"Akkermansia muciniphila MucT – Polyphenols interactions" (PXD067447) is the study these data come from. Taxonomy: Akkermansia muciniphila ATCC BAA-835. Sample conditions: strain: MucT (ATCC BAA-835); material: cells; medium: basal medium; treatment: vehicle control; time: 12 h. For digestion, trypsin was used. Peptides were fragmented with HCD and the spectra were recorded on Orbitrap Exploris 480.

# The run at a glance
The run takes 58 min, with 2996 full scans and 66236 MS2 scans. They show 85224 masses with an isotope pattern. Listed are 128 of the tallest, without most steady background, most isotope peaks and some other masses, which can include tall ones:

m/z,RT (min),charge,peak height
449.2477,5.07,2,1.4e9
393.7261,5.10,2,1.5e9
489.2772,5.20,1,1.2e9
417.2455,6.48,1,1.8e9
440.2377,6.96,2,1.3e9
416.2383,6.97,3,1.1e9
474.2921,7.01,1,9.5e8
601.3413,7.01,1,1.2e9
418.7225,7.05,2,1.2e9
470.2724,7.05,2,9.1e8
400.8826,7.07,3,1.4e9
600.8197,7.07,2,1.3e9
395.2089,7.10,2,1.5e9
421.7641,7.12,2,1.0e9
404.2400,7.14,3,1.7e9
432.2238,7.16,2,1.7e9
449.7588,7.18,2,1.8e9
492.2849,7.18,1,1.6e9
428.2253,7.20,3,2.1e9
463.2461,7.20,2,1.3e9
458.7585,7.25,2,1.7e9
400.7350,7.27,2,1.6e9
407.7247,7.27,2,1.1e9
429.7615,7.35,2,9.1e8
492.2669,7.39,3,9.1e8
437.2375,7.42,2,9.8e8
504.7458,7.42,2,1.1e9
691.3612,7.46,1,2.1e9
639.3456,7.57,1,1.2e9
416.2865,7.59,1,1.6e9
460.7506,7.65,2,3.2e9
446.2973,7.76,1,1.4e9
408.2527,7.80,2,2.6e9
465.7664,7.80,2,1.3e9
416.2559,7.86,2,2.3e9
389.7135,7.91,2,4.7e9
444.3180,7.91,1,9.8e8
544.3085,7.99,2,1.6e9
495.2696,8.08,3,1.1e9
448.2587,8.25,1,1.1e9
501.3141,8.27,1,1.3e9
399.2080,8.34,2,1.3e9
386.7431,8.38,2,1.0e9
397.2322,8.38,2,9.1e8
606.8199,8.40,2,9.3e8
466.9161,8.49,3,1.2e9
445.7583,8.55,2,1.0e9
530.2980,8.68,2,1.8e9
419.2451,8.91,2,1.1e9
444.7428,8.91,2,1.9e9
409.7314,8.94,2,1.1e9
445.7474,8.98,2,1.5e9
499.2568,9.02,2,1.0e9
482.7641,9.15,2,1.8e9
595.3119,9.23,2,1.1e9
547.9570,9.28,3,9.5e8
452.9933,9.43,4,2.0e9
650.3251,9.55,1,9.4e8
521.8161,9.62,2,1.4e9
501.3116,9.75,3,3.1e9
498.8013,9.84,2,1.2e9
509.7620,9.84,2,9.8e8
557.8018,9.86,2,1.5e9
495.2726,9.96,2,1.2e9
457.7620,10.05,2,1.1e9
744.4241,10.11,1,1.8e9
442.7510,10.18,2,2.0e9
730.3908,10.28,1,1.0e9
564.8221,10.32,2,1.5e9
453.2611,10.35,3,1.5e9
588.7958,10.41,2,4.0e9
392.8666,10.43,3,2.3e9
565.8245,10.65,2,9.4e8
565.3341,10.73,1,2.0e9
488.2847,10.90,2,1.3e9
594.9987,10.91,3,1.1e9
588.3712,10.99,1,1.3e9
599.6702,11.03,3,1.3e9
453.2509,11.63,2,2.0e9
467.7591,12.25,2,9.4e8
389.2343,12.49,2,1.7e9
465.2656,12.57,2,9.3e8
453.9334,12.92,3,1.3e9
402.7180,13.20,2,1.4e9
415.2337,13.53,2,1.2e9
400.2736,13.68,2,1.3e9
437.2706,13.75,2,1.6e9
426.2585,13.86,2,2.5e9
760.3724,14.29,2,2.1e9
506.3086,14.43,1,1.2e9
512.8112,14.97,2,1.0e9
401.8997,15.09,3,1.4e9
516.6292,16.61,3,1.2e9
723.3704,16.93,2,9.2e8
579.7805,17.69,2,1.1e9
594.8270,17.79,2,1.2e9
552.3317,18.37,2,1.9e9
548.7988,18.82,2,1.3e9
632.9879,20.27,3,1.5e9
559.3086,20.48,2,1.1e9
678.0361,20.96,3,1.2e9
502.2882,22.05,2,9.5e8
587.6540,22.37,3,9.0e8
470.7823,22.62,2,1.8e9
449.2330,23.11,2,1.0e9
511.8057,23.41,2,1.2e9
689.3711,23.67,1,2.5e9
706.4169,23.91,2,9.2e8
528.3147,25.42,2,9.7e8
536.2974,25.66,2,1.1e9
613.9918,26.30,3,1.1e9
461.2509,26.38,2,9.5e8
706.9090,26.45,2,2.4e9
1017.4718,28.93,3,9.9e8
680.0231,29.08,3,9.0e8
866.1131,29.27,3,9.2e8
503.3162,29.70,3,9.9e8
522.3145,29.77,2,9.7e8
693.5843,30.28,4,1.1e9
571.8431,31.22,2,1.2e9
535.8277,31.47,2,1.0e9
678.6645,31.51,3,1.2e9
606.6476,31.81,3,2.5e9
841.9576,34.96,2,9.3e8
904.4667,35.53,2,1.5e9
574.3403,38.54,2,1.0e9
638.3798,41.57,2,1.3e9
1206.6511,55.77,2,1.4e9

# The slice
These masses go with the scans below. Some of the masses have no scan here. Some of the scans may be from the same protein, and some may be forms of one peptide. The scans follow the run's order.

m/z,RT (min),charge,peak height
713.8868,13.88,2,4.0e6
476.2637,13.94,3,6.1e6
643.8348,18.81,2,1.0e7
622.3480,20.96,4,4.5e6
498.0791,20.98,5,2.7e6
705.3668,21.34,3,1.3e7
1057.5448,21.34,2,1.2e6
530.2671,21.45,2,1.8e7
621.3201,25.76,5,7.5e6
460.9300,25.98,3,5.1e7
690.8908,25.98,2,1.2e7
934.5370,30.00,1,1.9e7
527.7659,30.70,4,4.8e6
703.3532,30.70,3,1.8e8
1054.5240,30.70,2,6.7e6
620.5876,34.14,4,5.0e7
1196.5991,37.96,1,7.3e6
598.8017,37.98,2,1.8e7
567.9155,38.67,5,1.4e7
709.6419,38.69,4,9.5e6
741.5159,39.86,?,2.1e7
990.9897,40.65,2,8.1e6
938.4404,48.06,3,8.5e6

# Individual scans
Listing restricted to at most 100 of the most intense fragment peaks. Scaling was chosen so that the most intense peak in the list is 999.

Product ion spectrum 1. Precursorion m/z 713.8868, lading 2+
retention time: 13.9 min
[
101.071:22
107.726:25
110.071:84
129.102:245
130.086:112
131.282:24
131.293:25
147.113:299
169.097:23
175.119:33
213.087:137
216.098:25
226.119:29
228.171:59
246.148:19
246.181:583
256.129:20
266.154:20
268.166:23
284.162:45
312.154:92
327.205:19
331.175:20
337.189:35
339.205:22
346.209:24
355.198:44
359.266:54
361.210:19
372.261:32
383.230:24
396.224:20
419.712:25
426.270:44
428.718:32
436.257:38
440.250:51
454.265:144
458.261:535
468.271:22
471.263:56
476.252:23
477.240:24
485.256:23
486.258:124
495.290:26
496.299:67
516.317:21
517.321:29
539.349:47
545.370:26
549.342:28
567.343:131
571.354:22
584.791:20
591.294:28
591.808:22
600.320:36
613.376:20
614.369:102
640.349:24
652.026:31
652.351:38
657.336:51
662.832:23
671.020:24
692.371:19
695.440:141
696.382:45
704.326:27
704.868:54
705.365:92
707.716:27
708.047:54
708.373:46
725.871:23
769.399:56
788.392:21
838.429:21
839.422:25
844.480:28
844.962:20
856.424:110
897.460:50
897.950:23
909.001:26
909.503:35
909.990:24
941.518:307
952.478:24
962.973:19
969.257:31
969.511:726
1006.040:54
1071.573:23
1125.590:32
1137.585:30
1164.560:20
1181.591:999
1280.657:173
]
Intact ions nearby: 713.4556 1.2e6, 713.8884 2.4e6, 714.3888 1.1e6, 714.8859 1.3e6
Assignments: 147.113 y1, 246.181 y2, 361.210 y3, 458.261 y4, 571.354 y5, 1071.573 y9, 600.320 y10^2, 657.336 y11^2, 640.349 b5, 769.399 b6, 856.424 b7, 428.718 b7^2, 969.511 b8, 485.256 b8^2, 1181.591 b10, 591.294 b10^2, 1280.657 b11, 129.102 y1-H2O, 130.086 y1-NH3, 228.171 y2-H2O, 440.250 y4-H2O, 591.808 y10-NH3^2, 838.429 b7-H2O, 419.712 b7-H2O^2, 952.478 b8-NH3, 476.252 b8-H2O^2, 1164.560 b10-NH3, 941.518 a8, 704.868 p-H2O^2, 705.365 p-NH3^2, 213.087 PD internal, 312.154 PDV internal, 101.071 immonium Q
What it could be: {"LNQQRESIPDVK": "near certain, 98%"}
From: Peptidase M16 domain protein (Amuc_0576, B2UPD6)

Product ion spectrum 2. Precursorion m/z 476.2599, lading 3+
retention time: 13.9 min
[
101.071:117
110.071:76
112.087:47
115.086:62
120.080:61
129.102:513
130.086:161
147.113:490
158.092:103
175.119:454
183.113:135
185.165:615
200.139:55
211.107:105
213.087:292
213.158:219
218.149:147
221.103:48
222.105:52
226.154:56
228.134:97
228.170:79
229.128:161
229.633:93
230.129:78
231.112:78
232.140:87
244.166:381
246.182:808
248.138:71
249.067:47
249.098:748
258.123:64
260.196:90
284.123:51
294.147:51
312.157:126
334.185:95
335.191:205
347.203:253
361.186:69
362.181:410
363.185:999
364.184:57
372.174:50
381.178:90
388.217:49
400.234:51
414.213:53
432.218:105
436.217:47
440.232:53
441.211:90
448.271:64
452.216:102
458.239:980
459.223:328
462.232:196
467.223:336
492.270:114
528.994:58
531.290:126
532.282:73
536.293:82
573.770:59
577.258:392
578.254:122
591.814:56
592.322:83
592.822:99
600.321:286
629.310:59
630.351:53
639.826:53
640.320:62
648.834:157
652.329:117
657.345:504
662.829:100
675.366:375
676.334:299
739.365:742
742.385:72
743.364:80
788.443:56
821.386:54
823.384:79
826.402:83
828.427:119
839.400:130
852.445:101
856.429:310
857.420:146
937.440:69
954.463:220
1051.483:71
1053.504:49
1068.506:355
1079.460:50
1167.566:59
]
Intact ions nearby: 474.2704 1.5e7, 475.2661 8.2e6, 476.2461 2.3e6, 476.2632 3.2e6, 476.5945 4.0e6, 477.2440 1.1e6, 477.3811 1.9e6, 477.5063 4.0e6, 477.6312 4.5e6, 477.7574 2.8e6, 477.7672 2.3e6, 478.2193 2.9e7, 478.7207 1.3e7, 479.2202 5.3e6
Same neutral mass as scan 1, in a different charge state and at about the same time. Shared peaks include scan 1's b7, y1, y2, y10^2 and y11^2.
Assignments: 147.113 y1, 246.182 y2, 229.633 y4^2, 536.293 y9^2, 600.321 y10^2, 657.345 y11^2, 228.134 b2, 856.429 b7, 129.102 y1-H2O, 130.086 y1-NH3, 228.170 y2-H2O, 591.814 y10-NH3^2, 648.834 y11-NH3^2, 211.107 b2-NH3, 467.223 b4-NH3, 839.400 b7-NH3, 200.139 a2, 828.427 a7, 312.157 PDV internal, 414.213 QRE internal, 101.071 immonium Q, 112.087 immonium R-NH3
What it could be: {"LNQQRESIPDVK": "near certain, 99%"}
From: Peptidase M16 domain protein (Amuc_0576, B2UPD6)
Further peaks fit a co-eluting peptide: VLSSLASM[Oxidation]K (2+, m/z 476.26): 213.158 b2, 294.147 y2, 381.178 y3, 452.216 y4, 652.329 y6, 739.365 y7, 852.445 y8

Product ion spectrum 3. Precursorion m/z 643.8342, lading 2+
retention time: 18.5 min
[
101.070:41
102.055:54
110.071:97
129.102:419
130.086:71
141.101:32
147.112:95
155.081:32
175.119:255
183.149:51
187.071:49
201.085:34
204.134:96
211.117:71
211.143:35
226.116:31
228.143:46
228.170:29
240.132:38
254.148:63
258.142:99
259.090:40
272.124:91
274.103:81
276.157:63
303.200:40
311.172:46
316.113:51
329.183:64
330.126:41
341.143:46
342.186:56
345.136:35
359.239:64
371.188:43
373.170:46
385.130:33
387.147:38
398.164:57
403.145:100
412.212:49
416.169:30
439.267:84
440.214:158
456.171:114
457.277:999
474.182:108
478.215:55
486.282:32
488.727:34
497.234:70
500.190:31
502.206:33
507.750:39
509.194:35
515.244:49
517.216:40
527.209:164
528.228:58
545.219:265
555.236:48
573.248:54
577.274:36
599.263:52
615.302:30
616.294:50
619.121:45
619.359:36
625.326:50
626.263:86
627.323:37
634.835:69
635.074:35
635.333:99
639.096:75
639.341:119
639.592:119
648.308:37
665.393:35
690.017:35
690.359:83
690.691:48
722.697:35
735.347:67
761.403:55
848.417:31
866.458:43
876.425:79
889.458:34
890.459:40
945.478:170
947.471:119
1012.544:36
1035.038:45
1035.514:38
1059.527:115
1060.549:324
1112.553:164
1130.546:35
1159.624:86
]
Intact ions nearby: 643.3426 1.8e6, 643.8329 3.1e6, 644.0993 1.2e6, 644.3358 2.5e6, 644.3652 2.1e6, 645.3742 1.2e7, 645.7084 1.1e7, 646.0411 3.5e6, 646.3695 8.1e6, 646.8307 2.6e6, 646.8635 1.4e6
Assignments: 175.119 y1, 735.347 y6, 848.417 y7, 945.478 y8, 1059.527 y9, 228.143 b2, 342.186 b3, 1112.553 b10, 211.117 b2-NH3, 634.835 p-H2O^2, 635.333 p-NH3^2
What it could be: {"ARNPILNSMDR": "very likely, 90%"}
From: Peptidase M16 domain protein (Amuc_0576, B2UPD6)

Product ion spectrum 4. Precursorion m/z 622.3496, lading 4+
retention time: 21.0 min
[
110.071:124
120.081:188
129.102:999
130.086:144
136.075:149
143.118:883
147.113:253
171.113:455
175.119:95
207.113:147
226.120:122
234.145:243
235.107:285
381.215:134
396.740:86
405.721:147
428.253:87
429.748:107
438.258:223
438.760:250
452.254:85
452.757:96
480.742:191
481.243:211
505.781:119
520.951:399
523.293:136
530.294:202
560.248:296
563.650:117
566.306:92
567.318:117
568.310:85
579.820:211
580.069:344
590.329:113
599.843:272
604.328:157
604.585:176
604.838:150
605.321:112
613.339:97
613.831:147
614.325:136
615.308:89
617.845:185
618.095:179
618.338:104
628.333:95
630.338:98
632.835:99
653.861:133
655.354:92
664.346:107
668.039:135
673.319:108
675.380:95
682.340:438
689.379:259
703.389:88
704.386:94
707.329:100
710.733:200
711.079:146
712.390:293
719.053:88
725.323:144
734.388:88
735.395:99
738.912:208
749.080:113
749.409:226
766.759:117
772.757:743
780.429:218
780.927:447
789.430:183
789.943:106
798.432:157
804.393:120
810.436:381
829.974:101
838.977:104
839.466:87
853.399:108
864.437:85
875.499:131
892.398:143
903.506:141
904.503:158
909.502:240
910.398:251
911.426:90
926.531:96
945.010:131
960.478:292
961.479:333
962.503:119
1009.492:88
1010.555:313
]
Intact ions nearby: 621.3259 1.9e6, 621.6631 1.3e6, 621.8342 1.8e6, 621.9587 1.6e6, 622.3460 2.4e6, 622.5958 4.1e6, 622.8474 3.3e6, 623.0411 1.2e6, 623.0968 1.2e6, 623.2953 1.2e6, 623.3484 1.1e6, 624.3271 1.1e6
Assignments: 147.113 y1, 234.145 y2, 381.215 y3, 567.318 y5, 682.340 y6, 810.436 y7, 405.721 y7^2, 909.502 y8, 1010.555 y9, 505.781 y9^2, 712.390 y14^2, 780.927 y15^2, 520.951 y15^3, 563.650 y16^3, 945.010 y18^2, 630.338 y18^3, 668.039 y19^3, 710.733 y20^3, 749.080 y21^3, 772.757 y22^3, 579.820 y22^4, 604.585 y23^4, 171.113 b2, 798.432 b8, 926.531 b9, 632.835 b13^2, 689.379 b14^2, 738.912 b15^2, 789.430 b16^2, 838.977 b17^2, 129.102 y1-H2O, 130.086 y1-NH3, 703.389 y14-H2O^2, 780.429 b8-H2O, 523.293 b10-H2O^2, 829.974 b17-H2O^2, 143.118 a2, 617.845 p-H2O^4, 618.095 p-NH3^4, 207.113 FS-CO internal, 235.107 FS internal, 428.253 ADKL internal, 110.071 immonium H, 120.081 immonium F, 580.069 y22^4 M+1, 604.838 y23^4 M+1, 749.409 y21^3 M+1
What it could be: {"AVADKLAEKHGGSIVTVKDSVFSK": "near certain, 99%"}
From: Peptidase M16 domain protein (Amuc_0576, B2UPD6)

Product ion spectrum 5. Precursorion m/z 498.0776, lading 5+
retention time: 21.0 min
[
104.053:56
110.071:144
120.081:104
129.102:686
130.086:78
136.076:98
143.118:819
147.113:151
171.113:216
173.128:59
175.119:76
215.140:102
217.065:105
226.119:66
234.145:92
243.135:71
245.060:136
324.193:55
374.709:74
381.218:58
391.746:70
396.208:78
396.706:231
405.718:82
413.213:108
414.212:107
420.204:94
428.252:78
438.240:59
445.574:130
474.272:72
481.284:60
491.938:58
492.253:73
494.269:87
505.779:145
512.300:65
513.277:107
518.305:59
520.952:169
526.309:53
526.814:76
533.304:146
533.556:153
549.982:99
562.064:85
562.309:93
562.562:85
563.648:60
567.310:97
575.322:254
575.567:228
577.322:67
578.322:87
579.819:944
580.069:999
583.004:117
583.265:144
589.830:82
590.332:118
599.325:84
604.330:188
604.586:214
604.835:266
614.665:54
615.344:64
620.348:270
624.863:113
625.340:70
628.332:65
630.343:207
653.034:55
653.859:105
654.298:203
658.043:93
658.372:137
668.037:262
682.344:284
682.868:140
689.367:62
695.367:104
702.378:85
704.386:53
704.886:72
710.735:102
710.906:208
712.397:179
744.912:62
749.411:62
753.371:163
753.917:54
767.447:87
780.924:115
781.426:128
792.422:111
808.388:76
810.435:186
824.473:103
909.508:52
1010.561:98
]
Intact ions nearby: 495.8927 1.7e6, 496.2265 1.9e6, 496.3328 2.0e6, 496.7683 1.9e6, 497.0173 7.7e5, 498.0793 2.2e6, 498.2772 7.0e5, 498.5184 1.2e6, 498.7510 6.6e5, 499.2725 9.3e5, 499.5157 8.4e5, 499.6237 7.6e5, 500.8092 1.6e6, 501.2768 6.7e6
The same neutral mass as scan 4, in a different charge state and at about the same time. The peaks in common include that scan's y9^2, y14^2, y15^2, y15^3, y16^3, y18^3, y19^3 and y20^3.
Assignments: 147.113 y1, 234.145 y2, 381.218 y3, 567.310 y5, 682.344 y6, 810.435 y7, 405.718 y7^2, 909.508 y8, 1010.561 y9, 505.779 y9^2, 712.397 y14^2, 780.924 y15^2, 520.952 y15^3, 563.648 y16^3, 630.343 y18^3, 668.037 y19^3, 710.735 y20^3, 171.113 b2, 689.367 b14^2, 129.102 y1-H2O, 130.086 y1-NH3, 792.422 y7-H2O, 143.118 a2, 428.252 ADKL internal, 110.071 immonium H, 120.081 immonium F, 781.426 y15^2 M+1
What it could be: {"AVADKLAEKHGGSIVTVKDSVFSK": "near certain, 99%"}
From: Peptidase M16 domain protein (Amuc_0576, B2UPD6)

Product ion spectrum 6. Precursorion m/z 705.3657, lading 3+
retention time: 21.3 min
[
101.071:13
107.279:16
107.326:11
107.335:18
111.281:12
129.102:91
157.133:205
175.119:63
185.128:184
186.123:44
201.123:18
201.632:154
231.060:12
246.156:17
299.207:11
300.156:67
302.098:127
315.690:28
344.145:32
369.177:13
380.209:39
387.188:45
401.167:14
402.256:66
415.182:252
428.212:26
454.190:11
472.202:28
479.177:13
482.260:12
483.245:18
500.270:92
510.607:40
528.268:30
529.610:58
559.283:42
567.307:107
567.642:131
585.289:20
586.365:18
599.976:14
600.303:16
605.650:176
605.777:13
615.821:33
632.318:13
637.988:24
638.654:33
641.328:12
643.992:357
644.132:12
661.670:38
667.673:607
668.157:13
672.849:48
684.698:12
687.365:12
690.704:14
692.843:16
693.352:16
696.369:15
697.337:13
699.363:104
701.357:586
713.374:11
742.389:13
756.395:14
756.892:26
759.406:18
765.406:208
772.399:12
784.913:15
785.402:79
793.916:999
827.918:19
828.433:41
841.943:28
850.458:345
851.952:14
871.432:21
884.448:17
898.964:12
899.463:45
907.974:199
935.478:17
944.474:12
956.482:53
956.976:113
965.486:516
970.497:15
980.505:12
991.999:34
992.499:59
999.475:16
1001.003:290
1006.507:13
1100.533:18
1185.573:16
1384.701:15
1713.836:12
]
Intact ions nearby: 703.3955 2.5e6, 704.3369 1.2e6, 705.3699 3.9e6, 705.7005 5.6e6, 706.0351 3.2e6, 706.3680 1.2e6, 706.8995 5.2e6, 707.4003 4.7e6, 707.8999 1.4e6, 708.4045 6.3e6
Assignments: 175.119 y1, 246.156 y2, 402.256 y3, 201.632 y3^2, 315.690 y5^2, 759.406 y6, 380.209 y6^2, 559.283 y9^2, 615.821 y10^2, 672.849 y11^2, 701.357 y12^2, 765.406 y13^2, 793.916 y14^2, 850.458 y15^2, 907.974 y16^2, 605.650 y16^3, 965.486 y17^2, 643.992 y17^3, 1001.003 y18^2, 667.673 y18^3, 185.128 b2, 300.156 b3, 415.182 b4, 528.268 b5, 585.289 b6, 884.448 b9, 970.497 b18^2, 742.389 y6-NH3, 871.432 y7-NH3, 1100.533 y9-NH3, 692.843 y12-NH3^2, 756.395 y13-H2O^2, 756.892 y13-NH3^2, 784.913 y14-H2O^2, 785.402 y14-NH3^2, 841.943 y15-NH3^2, 898.964 y16-H2O^2, 899.463 y16-NH3^2, 956.482 y17-H2O^2, 956.976 y17-NH3^2, 991.999 y18-H2O^2, 992.499 y18-NH3^2, 980.505 b10-NH3, 157.133 a2, 387.188 a4, 500.270 a5, 699.363 p-H2O^3, 186.123 GK internal, 231.060 DD internal, 299.207 LGK internal, 302.098 ADD internal, 344.145 DDL internal, 401.167 DDLG internal, 101.071 immonium Q
What it could be: {"IADDLGKGNITQEELDRAR": "near certain, 99%"}
From: Peptidase M16 domain protein (Amuc_0576, B2UPD6)

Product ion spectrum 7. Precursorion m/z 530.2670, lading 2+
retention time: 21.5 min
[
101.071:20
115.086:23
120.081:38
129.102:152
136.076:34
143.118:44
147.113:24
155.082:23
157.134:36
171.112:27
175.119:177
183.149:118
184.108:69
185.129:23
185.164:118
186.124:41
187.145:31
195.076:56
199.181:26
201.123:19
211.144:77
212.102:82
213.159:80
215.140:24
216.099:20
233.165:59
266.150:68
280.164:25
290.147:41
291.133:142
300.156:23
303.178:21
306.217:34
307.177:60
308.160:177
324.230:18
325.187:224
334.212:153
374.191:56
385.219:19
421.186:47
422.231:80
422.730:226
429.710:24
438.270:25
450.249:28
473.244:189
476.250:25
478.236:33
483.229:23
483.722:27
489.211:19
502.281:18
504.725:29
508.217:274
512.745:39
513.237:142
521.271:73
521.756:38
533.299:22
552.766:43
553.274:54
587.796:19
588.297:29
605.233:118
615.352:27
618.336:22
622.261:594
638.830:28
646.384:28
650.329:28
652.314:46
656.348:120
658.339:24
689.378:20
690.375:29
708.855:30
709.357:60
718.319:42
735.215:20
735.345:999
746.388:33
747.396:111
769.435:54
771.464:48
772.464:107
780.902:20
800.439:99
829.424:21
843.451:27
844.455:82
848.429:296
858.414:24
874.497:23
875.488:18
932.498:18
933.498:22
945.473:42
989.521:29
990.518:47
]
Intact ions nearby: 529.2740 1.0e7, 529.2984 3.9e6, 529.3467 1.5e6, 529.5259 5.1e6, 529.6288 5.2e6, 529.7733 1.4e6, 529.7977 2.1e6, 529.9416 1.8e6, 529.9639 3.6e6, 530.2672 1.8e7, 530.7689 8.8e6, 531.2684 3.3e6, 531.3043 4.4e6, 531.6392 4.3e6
Compared with scan 3, this peptide measures about 227.13 Da lighter. The peaks in common include that scan's y1, y6, y7 and y8.
Assignments: 175.119 y1, 290.147 y2, 421.186 y3, 508.217 y4, 622.261 y5, 735.345 y6, 848.429 y7, 945.473 y8, 473.244 y8^2, 212.102 b2, 325.187 b3, 438.270 b4, 605.233 y5-NH3, 718.319 y6-NH3, 195.076 b2-NH3, 307.177 b3-H2O, 308.160 b3-NH3, 184.108 a2, 521.756 p-NH3^2, 183.149 PI-CO internal, 211.144 PI internal, 324.230 PIL internal
What it could be: {"NPILNSMDR": "near certain, 99%"}
From: Peptidase M16 domain protein (Amuc_0576, B2UPD6)
Further peaks fit a co-eluting peptide: VLVTGGAGYIGSHTVR (3+, m/z 529.63): 213.159 b2, 656.348 y6, 769.435 y7, 932.498 y8, 989.521 y9

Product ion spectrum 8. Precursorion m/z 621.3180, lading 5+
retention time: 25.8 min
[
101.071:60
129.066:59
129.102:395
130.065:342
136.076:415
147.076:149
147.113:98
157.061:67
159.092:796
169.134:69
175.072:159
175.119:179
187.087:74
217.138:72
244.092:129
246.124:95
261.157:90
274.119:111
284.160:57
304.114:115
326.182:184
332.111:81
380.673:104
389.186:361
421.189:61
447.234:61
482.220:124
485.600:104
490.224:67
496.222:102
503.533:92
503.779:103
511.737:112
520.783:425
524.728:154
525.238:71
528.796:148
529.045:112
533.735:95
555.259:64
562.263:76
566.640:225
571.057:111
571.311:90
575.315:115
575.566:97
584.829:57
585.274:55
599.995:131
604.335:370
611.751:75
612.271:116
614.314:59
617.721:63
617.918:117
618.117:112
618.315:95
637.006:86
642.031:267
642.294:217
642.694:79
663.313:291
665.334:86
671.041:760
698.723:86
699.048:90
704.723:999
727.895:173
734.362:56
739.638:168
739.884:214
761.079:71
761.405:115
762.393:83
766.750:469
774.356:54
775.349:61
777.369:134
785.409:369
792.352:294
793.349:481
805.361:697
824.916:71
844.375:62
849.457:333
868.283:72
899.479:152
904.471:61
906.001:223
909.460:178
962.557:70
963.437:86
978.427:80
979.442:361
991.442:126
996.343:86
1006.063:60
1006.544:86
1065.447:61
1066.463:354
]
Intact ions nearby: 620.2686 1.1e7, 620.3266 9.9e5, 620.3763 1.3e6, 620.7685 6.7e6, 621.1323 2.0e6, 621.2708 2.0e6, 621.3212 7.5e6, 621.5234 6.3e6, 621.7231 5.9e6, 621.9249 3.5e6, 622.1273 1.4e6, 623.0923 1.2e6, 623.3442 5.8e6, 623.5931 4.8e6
Assignments: 175.119 y1, 520.783 y8^2, 584.829 y9^2, 727.895 y12^2, 485.600 y12^3, 785.409 y13^2, 849.457 y14^2, 566.640 y14^3, 906.001 y15^2, 604.335 y15^3, 642.031 y16^3, 1006.063 y17^2, 671.041 y17^3, 704.723 y18^3, 766.750 y19^3, 585.274 b5, 642.294 b6, 805.361 b7, 991.442 b8, 496.222 b8^2, 824.916 b14^2, 777.369 a7, 617.721 p-H2O^5, 617.918 p-NH3^5, 101.071 immonium Q, 136.076 immonium Y, 159.092 immonium W, 618.117 p-NH3^5 M+1, 618.315 p-NH3^5 M+2
What it could be: {"AQRDNGYWTSLLKDSQAKPERLNQQR": "very likely, 90%"}
From: Peptidase M16 domain protein (Amuc_0576, B2UPD6)

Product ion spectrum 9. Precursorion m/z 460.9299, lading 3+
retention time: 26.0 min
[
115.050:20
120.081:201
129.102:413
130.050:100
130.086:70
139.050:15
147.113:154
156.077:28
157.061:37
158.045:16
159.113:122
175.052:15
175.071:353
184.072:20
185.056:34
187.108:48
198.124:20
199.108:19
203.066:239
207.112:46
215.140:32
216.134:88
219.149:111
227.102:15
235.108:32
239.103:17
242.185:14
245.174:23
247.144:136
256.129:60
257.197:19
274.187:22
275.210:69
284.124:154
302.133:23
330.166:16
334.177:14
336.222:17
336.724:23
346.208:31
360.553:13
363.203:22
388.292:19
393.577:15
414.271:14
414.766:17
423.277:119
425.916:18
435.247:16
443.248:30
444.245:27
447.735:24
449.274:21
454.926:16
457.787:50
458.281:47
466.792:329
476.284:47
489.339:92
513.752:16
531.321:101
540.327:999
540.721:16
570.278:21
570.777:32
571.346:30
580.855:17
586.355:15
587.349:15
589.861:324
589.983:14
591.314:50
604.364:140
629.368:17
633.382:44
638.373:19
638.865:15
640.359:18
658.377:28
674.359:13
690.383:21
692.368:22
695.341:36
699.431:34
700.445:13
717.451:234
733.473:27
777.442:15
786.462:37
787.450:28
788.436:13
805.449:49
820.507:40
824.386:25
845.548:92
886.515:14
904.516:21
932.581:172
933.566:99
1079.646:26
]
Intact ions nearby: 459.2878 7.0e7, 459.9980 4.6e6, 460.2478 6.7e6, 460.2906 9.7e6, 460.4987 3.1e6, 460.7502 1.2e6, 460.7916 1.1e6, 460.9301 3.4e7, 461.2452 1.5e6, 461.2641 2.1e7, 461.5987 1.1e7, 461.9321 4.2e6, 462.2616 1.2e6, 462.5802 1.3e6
Assignments: 147.113 y1, 275.210 y2, 388.292 y3, 489.339 y4, 245.174 y4^2, 604.364 y5, 717.451 y6, 845.548 y7, 423.277 y7^2, 932.581 y8, 466.792 y8^2, 1079.646 y9, 540.327 y9^2, 360.553 y9^3, 589.861 y10^2, 393.577 y10^3, 633.382 y11^2, 203.066 b2, 302.133 b3, 129.102 y1-H2O, 130.086 y1-NH3, 257.197 y2-H2O, 586.355 y5-H2O, 414.271 y7-H2O^2, 414.766 y7-NH3^2, 457.787 y8-H2O^2, 458.281 y8-NH3^2, 531.321 y9-H2O^2, 580.855 y10-H2O^2, 185.056 b2-H2O, 284.124 b3-H2O, 175.071 a2, 454.926 p-H2O^3, 159.113 SV-CO internal, 187.108 SV internal, 198.124 SK-H2O internal, 207.112 FS-CO internal, 215.140 TL internal, 216.134 SK internal, 219.149 VF-CO internal, 235.108 FS internal, 242.185 KL internal, 247.144 VF internal, 330.166 LDT internal, 334.177 SVF internal, 363.203 FSK internal, 443.248 LDTL internal, 444.245 SKLD internal, 476.284 FSKL internal, 120.081 immonium F
What it could be: {"DSVFSKLDTLKK": "near certain, 99%"}
From: Peptidase M16 domain protein (Amuc_0576, B2UPD6)

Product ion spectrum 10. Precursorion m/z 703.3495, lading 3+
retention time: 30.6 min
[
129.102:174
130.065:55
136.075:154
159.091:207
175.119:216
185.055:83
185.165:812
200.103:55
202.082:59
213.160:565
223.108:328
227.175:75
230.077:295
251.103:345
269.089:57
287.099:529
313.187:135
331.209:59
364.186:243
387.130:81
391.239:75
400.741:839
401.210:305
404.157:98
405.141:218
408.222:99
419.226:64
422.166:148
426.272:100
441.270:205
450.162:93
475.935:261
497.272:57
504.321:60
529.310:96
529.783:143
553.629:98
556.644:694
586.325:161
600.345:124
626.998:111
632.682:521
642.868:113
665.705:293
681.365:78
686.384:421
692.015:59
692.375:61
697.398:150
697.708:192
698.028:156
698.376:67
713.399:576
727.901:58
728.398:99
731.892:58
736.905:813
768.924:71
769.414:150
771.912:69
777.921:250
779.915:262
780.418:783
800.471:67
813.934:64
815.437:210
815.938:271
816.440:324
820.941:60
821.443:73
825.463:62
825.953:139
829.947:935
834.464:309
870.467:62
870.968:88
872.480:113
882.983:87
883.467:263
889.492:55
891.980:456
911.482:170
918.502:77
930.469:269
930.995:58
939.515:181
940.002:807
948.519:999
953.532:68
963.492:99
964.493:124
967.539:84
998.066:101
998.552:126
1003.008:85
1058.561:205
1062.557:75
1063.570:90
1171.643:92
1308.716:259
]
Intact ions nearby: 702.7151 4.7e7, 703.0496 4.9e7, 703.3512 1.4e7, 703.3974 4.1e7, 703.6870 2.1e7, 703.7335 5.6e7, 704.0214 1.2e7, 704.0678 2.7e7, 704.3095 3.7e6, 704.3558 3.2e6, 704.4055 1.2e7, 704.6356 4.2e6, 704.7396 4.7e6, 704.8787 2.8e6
Assignments: 175.119 y1, 401.210 y3, 529.310 y4, 600.345 y5, 728.398 y6, 815.437 y7, 408.222 y7^2, 930.469 y8, 1058.561 y9, 529.783 y9^2, 1171.643 y10, 586.325 y10^2, 642.868 y11^2, 686.384 y12^2, 736.905 y13^2, 829.947 y14^2, 911.482 y15^2, 626.998 y16^3, 230.077 b2, 287.099 b3, 450.162 b4, 727.901 y13-H2O^2, 820.941 y14-H2O^2, 269.089 b3-H2O, 202.082 a2, 422.166 a4, 136.075 immonium Y, 159.091 immonium W, 821.443 y14-H2O^2 M+1
What it could be: {"DNGYWTSLLKDSQAKPER": "near certain, 99%"}
From: Peptidase M16 domain protein (Amuc_0576, B2UPD6)
Further peaks fit a co-eluting peptide: SYILAPTGLQVGMKVESGQK (3+, m/z 702.72): 251.103 b2, 364.186 b3, 419.226 y4, 963.492 y9, 1062.557 y10

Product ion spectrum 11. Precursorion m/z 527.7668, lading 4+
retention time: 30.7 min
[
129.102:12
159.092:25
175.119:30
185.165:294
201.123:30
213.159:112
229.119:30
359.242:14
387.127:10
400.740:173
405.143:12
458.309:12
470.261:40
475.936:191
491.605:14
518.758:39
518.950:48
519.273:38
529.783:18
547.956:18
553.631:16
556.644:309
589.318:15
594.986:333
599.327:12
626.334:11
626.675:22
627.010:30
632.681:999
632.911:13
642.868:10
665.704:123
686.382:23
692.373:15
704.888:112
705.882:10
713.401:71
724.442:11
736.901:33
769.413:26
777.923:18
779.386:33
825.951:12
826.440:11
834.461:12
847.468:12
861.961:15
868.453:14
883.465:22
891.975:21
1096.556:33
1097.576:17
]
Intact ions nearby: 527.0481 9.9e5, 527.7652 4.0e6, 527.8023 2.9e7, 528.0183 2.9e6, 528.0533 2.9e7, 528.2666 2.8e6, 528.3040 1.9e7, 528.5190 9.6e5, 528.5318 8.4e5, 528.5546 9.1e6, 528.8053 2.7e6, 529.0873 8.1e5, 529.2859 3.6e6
Same neutral mass as scan 10, at another charge and at about the same time. Recurring here: scan 10's y1, y9^2, y11^2, y12^2 and y13^2.
Assignments: 175.119 y1, 529.783 y9^2, 642.868 y11^2, 686.382 y12^2, 736.901 y13^2, 491.605 y13^3, 553.631 y14^3, 159.092 immonium W
What it could be: {"DNGYWTSLLKDSQAKPER": "very likely, 90%"}
From: Peptidase M16 domain protein (Amuc_0576, B2UPD6)

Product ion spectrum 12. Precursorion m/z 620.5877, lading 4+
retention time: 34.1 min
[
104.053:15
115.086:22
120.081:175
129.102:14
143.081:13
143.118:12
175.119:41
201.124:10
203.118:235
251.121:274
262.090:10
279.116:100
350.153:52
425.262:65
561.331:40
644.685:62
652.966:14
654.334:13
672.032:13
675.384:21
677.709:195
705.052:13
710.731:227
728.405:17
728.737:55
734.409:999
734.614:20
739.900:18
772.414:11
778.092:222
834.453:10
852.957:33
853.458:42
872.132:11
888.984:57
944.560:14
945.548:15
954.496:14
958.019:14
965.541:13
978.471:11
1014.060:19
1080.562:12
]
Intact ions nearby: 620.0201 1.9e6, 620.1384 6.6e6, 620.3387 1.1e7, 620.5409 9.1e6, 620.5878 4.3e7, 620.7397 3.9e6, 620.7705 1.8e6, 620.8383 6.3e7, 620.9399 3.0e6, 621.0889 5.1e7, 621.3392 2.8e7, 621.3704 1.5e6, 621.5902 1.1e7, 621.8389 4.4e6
Assignments: 175.119 y1, 425.262 y3, 654.334 y5, 561.331 y9^2, 675.384 y11^2, 739.900 y12^2, 852.957 y14^2, 644.685 y16^3, 677.709 y17^3, 710.731 y18^3, 734.409 y19^3, 778.092 y20^3, 279.116 b2, 350.153 b3, 958.019 y16-NH3^2, 251.121 a2, 104.053 immonium M, 120.081 immonium F, 853.458 y14^2 M+1
What it could be: {"FMAVVARPEEIDRVLVNDLHR": "near certain, 99%"}
From: Peptidase M16 domain protein (Amuc_0576, B2UPD6)

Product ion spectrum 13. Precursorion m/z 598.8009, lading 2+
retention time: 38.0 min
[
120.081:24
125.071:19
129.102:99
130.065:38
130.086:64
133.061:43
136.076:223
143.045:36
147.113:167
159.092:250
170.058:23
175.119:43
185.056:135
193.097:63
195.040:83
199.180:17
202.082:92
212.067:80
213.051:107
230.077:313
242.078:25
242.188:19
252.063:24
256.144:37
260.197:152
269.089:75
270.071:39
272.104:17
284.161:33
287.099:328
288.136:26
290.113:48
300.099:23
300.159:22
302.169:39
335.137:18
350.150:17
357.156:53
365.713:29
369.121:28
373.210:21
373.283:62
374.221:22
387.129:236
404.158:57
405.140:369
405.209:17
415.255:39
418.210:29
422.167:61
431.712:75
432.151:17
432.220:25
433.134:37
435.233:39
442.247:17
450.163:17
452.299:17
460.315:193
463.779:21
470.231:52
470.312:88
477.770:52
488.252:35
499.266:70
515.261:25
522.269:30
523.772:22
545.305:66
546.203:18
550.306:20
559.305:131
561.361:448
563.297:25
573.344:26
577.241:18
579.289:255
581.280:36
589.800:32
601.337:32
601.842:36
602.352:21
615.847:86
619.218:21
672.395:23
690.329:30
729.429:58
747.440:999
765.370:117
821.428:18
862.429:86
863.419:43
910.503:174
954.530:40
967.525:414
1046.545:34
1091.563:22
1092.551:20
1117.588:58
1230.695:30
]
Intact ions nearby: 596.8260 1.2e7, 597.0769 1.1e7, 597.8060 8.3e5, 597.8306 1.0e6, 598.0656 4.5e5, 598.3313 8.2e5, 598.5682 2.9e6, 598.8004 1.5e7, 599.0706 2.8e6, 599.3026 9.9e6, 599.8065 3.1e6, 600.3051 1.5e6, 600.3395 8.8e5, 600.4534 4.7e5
Relative to scan 10, this peptide measures about 911.44 Da lighter. The peaks in common include that scan's b2, b3 and b4. Shifted by that mass, divided by the ion's charge: scan 10's y10 to 260.197 (y2 here), y14^2 to 374.221 (y6^2 here).
Assignments: 147.113 y1, 260.197 y2, 373.283 y3, 460.315 y4, 561.361 y5, 747.440 y6, 374.221 y6^2, 910.503 y7, 967.525 y8, 230.077 b2, 287.099 b3, 450.163 b4, 129.102 y1-H2O, 130.086 y1-NH3, 242.188 y2-H2O, 729.429 y6-H2O, 365.713 y6-NH3^2, 212.067 b2-H2O, 213.051 b2-NH3, 269.089 b3-H2O, 270.071 b3-NH3, 432.151 b4-H2O, 433.134 b4-NH3, 619.218 b5-NH3, 202.082 a2, 422.167 a4, 589.800 p-H2O^2, 284.161 TSL-H2O internal, 288.136 WT internal, 302.169 TSL internal, 335.137 NGY internal, 350.150 YW internal, 415.255 TSLL internal, 488.252 WTSL internal, 136.076 immonium Y, 159.092 immonium W
What it could be: {"DNGYWTSLLK": "near certain, 99%"}
From: Peptidase M16 domain protein (Amuc_0576, B2UPD6)
Further peaks fit a co-eluting peptide: SKDGRPVTLYILADPWGSPYR (4+, m/z 598.57): 175.119 y1, 435.233 y3, 522.269 y4, 579.289 y5, 765.370 y6

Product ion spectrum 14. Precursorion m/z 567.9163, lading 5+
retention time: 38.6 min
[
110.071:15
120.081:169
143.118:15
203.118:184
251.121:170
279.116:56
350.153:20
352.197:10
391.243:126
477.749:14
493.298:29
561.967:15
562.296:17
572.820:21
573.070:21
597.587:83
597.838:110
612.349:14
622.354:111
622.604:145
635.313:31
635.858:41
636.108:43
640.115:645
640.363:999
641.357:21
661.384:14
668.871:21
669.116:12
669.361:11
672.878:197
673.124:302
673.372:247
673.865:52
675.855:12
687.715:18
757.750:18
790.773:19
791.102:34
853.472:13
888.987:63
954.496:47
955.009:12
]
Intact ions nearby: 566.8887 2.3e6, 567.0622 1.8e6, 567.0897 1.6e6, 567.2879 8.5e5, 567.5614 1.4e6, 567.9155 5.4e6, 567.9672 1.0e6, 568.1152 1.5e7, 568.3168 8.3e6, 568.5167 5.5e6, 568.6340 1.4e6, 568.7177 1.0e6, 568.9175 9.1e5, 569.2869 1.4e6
Assignments: 391.243 y6^2, 661.384 y11^2, 493.298 y12^3, 612.349 y15^3, 687.715 y17^3, 279.116 b2, 350.153 b3, 251.121 a2, 110.071 immonium H, 120.081 immonium F
What it could be: {"FMAVVARPEEIDRVLVNDLHRLSR": "very likely, 90%"}
From: Peptidase M16 domain protein (Amuc_0576, B2UPD6)

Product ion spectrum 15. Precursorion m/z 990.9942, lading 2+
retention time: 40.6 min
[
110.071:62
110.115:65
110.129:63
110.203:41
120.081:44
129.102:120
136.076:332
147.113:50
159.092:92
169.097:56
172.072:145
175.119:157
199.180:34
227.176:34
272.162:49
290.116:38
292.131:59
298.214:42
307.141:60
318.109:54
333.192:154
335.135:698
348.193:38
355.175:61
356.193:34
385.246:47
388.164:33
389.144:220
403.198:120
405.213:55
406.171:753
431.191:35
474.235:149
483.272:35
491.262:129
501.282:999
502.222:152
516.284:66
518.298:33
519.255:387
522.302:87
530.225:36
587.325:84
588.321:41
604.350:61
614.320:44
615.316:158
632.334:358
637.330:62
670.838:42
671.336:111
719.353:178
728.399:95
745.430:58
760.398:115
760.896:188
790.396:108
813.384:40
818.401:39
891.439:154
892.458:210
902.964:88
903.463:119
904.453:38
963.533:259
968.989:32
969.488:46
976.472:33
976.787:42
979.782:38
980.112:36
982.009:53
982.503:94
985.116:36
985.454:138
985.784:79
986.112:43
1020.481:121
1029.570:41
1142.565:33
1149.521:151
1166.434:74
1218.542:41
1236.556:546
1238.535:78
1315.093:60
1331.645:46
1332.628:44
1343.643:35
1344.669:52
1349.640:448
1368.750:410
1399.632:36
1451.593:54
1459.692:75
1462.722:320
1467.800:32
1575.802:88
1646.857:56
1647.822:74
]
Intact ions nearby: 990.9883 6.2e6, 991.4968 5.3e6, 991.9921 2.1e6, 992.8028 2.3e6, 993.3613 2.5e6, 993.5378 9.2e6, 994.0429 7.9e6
Assignments: 147.113 y1, 333.192 y2, 501.282 y4, 719.353 y6, 790.396 y7, 891.439 y8, 1020.481 y9, 1149.521 y10, 1236.556 y11, 1462.722 y13, 1575.802 y14, 1646.857 y15, 172.072 b2, 335.135 b3, 406.171 b4, 519.255 b5, 632.334 b6, 745.430 b7, 129.102 y1-H2O, 483.272 y4-H2O, 1218.542 y11-H2O, 318.109 b3-NH3, 388.164 b4-H2O, 389.144 b4-NH3, 615.316 b6-NH3, 728.399 b7-NH3, 1331.645 b13-H2O, 1332.628 b13-NH3, 307.141 a3, 491.262 a5, 169.097 PA internal, 199.180 II-CO internal, 227.176 II internal, 290.116 ASM internal, 292.131 GYA internal, 298.214 AII internal, 348.193 YAI internal, 355.175 PAW internal, 405.213 GYAI internal, 136.076 immonium Y, 159.092 immonium W
What it could be: {"NGYAIIISEETASMPAWK": "near certain, 98%"}
From: Peptidase M16 domain protein (Amuc_0576, B2UPD6)

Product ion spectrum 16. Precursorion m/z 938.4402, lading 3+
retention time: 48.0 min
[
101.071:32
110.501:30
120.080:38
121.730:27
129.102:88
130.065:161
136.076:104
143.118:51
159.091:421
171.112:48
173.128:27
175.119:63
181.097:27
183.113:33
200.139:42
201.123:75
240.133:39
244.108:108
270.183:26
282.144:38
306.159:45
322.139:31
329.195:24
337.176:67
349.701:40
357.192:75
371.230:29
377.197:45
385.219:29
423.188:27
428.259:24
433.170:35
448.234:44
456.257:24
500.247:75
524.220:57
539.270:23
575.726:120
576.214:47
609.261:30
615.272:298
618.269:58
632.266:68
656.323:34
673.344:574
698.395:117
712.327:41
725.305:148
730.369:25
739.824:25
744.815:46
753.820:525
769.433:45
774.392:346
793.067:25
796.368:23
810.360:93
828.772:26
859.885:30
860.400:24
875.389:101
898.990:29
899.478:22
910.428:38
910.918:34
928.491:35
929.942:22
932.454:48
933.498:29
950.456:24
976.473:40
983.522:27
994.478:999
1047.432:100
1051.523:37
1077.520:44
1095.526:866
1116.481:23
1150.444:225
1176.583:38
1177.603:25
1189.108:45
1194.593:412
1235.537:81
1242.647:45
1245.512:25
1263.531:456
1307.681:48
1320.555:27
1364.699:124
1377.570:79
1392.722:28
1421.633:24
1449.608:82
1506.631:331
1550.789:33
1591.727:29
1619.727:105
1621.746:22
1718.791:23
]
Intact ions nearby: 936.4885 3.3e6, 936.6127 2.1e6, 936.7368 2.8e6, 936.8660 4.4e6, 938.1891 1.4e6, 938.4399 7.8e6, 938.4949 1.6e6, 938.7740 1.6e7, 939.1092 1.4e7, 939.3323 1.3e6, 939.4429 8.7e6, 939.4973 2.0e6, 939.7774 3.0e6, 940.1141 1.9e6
Assignments: 175.119 y1, 306.159 y2, 377.197 y3, 448.234 y4, 673.344 y6, 337.176 y6^2, 774.392 y7, 994.478 y9, 1095.526 y10, 1194.593 y11, 1307.681 y12, 1364.699 y13, 1550.789 y14, 385.219 b3, 500.247 b4, 615.272 b5, 712.327 b6, 875.389 b7, 1047.432 b9, 524.220 b9^2, 1150.444 b10, 575.726 b10^2, 1263.531 b11, 632.266 b11^2, 1449.608 b12, 725.305 b12^2, 1506.631 b13, 753.820 b13^2, 1619.727 b14, 810.360 b14^2, 1718.791 b15, 656.323 y6-NH3, 976.473 y9-H2O, 1077.520 y10-H2O, 1176.583 y11-H2O, 932.454 y17-H2O^2, 1245.512 b11-H2O, 744.815 b13-H2O^2, 1235.537 a11, 1591.727 a14, 143.118 GI-CO internal, 171.112 GI internal, 173.128 VT-CO internal, 183.113 VT-H2O internal, 201.123 VT internal, 244.108 WG internal, 270.183 GIV internal, 322.139 TGY internal, 357.192 IWG internal, 371.230 GIVT internal, 423.188 TGYT internal, 433.170 DPYG internal, 456.257 WGIV internal, 101.071 immonium Q, 136.076 immonium Y, 159.091 immonium W
What it could be: {"RLDDDPYGDCIWGIVTGYTPQAAMR": "near certain, 99%"}
From: Peptidase M16 domain protein (Amuc_0576, B2UPD6)

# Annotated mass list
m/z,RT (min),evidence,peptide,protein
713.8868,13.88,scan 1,LNQQRESIPDVK,Peptidase M16 domain protein (B2UPD6)
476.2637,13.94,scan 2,LNQQRESIPDVK,Peptidase M16 domain protein (B2UPD6)
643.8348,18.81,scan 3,ARNPILNSMDR,Peptidase M16 domain protein (B2UPD6)
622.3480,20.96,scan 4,AVADKLAEKHGGSIVTVKDSVFSK,Peptidase M16 domain protein (B2UPD6)
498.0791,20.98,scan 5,AVADKLAEKHGGSIVTVKDSVFSK,Peptidase M16 domain protein (B2UPD6)
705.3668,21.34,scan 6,IADDLGKGNITQEELDRAR,Peptidase M16 domain protein (B2UPD6)
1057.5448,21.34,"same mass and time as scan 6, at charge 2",IADDLGKGNITQEELDRAR,Peptidase M16 domain protein (B2UPD6)
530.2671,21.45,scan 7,NPILNSMDR,Peptidase M16 domain protein (B2UPD6)
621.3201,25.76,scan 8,AQRDNGYWTSLLKDSQAKPERLNQQR,Peptidase M16 domain protein (B2UPD6)
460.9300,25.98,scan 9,DSVFSKLDTLKK,Peptidase M16 domain protein (B2UPD6)
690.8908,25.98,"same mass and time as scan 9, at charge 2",DSVFSKLDTLKK,Peptidase M16 domain protein (B2UPD6)
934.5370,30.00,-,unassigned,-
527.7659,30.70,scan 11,DNGYWTSLLKDSQAKPER,Peptidase M16 domain protein (B2UPD6)
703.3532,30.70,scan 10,DNGYWTSLLKDSQAKPER,Peptidase M16 domain protein (B2UPD6)
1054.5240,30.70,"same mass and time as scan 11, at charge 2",DNGYWTSLLKDSQAKPER,Peptidase M16 domain protein (B2UPD6)
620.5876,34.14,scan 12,FMAVVARPEEIDRVLVNDLHR,Peptidase M16 domain protein (B2UPD6)
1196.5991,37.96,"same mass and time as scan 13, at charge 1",DNGYWTSLLK,Peptidase M16 domain protein (B2UPD6)
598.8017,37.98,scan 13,DNGYWTSLLK,Peptidase M16 domain protein (B2UPD6)
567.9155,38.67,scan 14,FMAVVARPEEIDRVLVNDLHRLSR,Peptidase M16 domain protein (B2UPD6)
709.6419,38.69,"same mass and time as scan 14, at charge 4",FMAVVARPEEIDRVLVNDLHRLSR,Peptidase M16 domain protein (B2UPD6)
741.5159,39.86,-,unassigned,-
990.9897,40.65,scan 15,NGYAIIISEETASMPAWK,Peptidase M16 domain protein (B2UPD6)
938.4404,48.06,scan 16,RLDDDPYGDCIWGIVTGYTPQAAMR,Peptidase M16 domain protein (B2UPD6)

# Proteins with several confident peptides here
- Scans 1, 2, 3, 4, 5, 6, 7, 8, 9, 10, 11, 12, 13, 14, 15 and 16: 13 peptides of Peptidase M16 domain protein (Amuc_0576, B2UPD6). These scans cover residues 822-882, 955-1002 and 1007-1055 of its 1442 residues.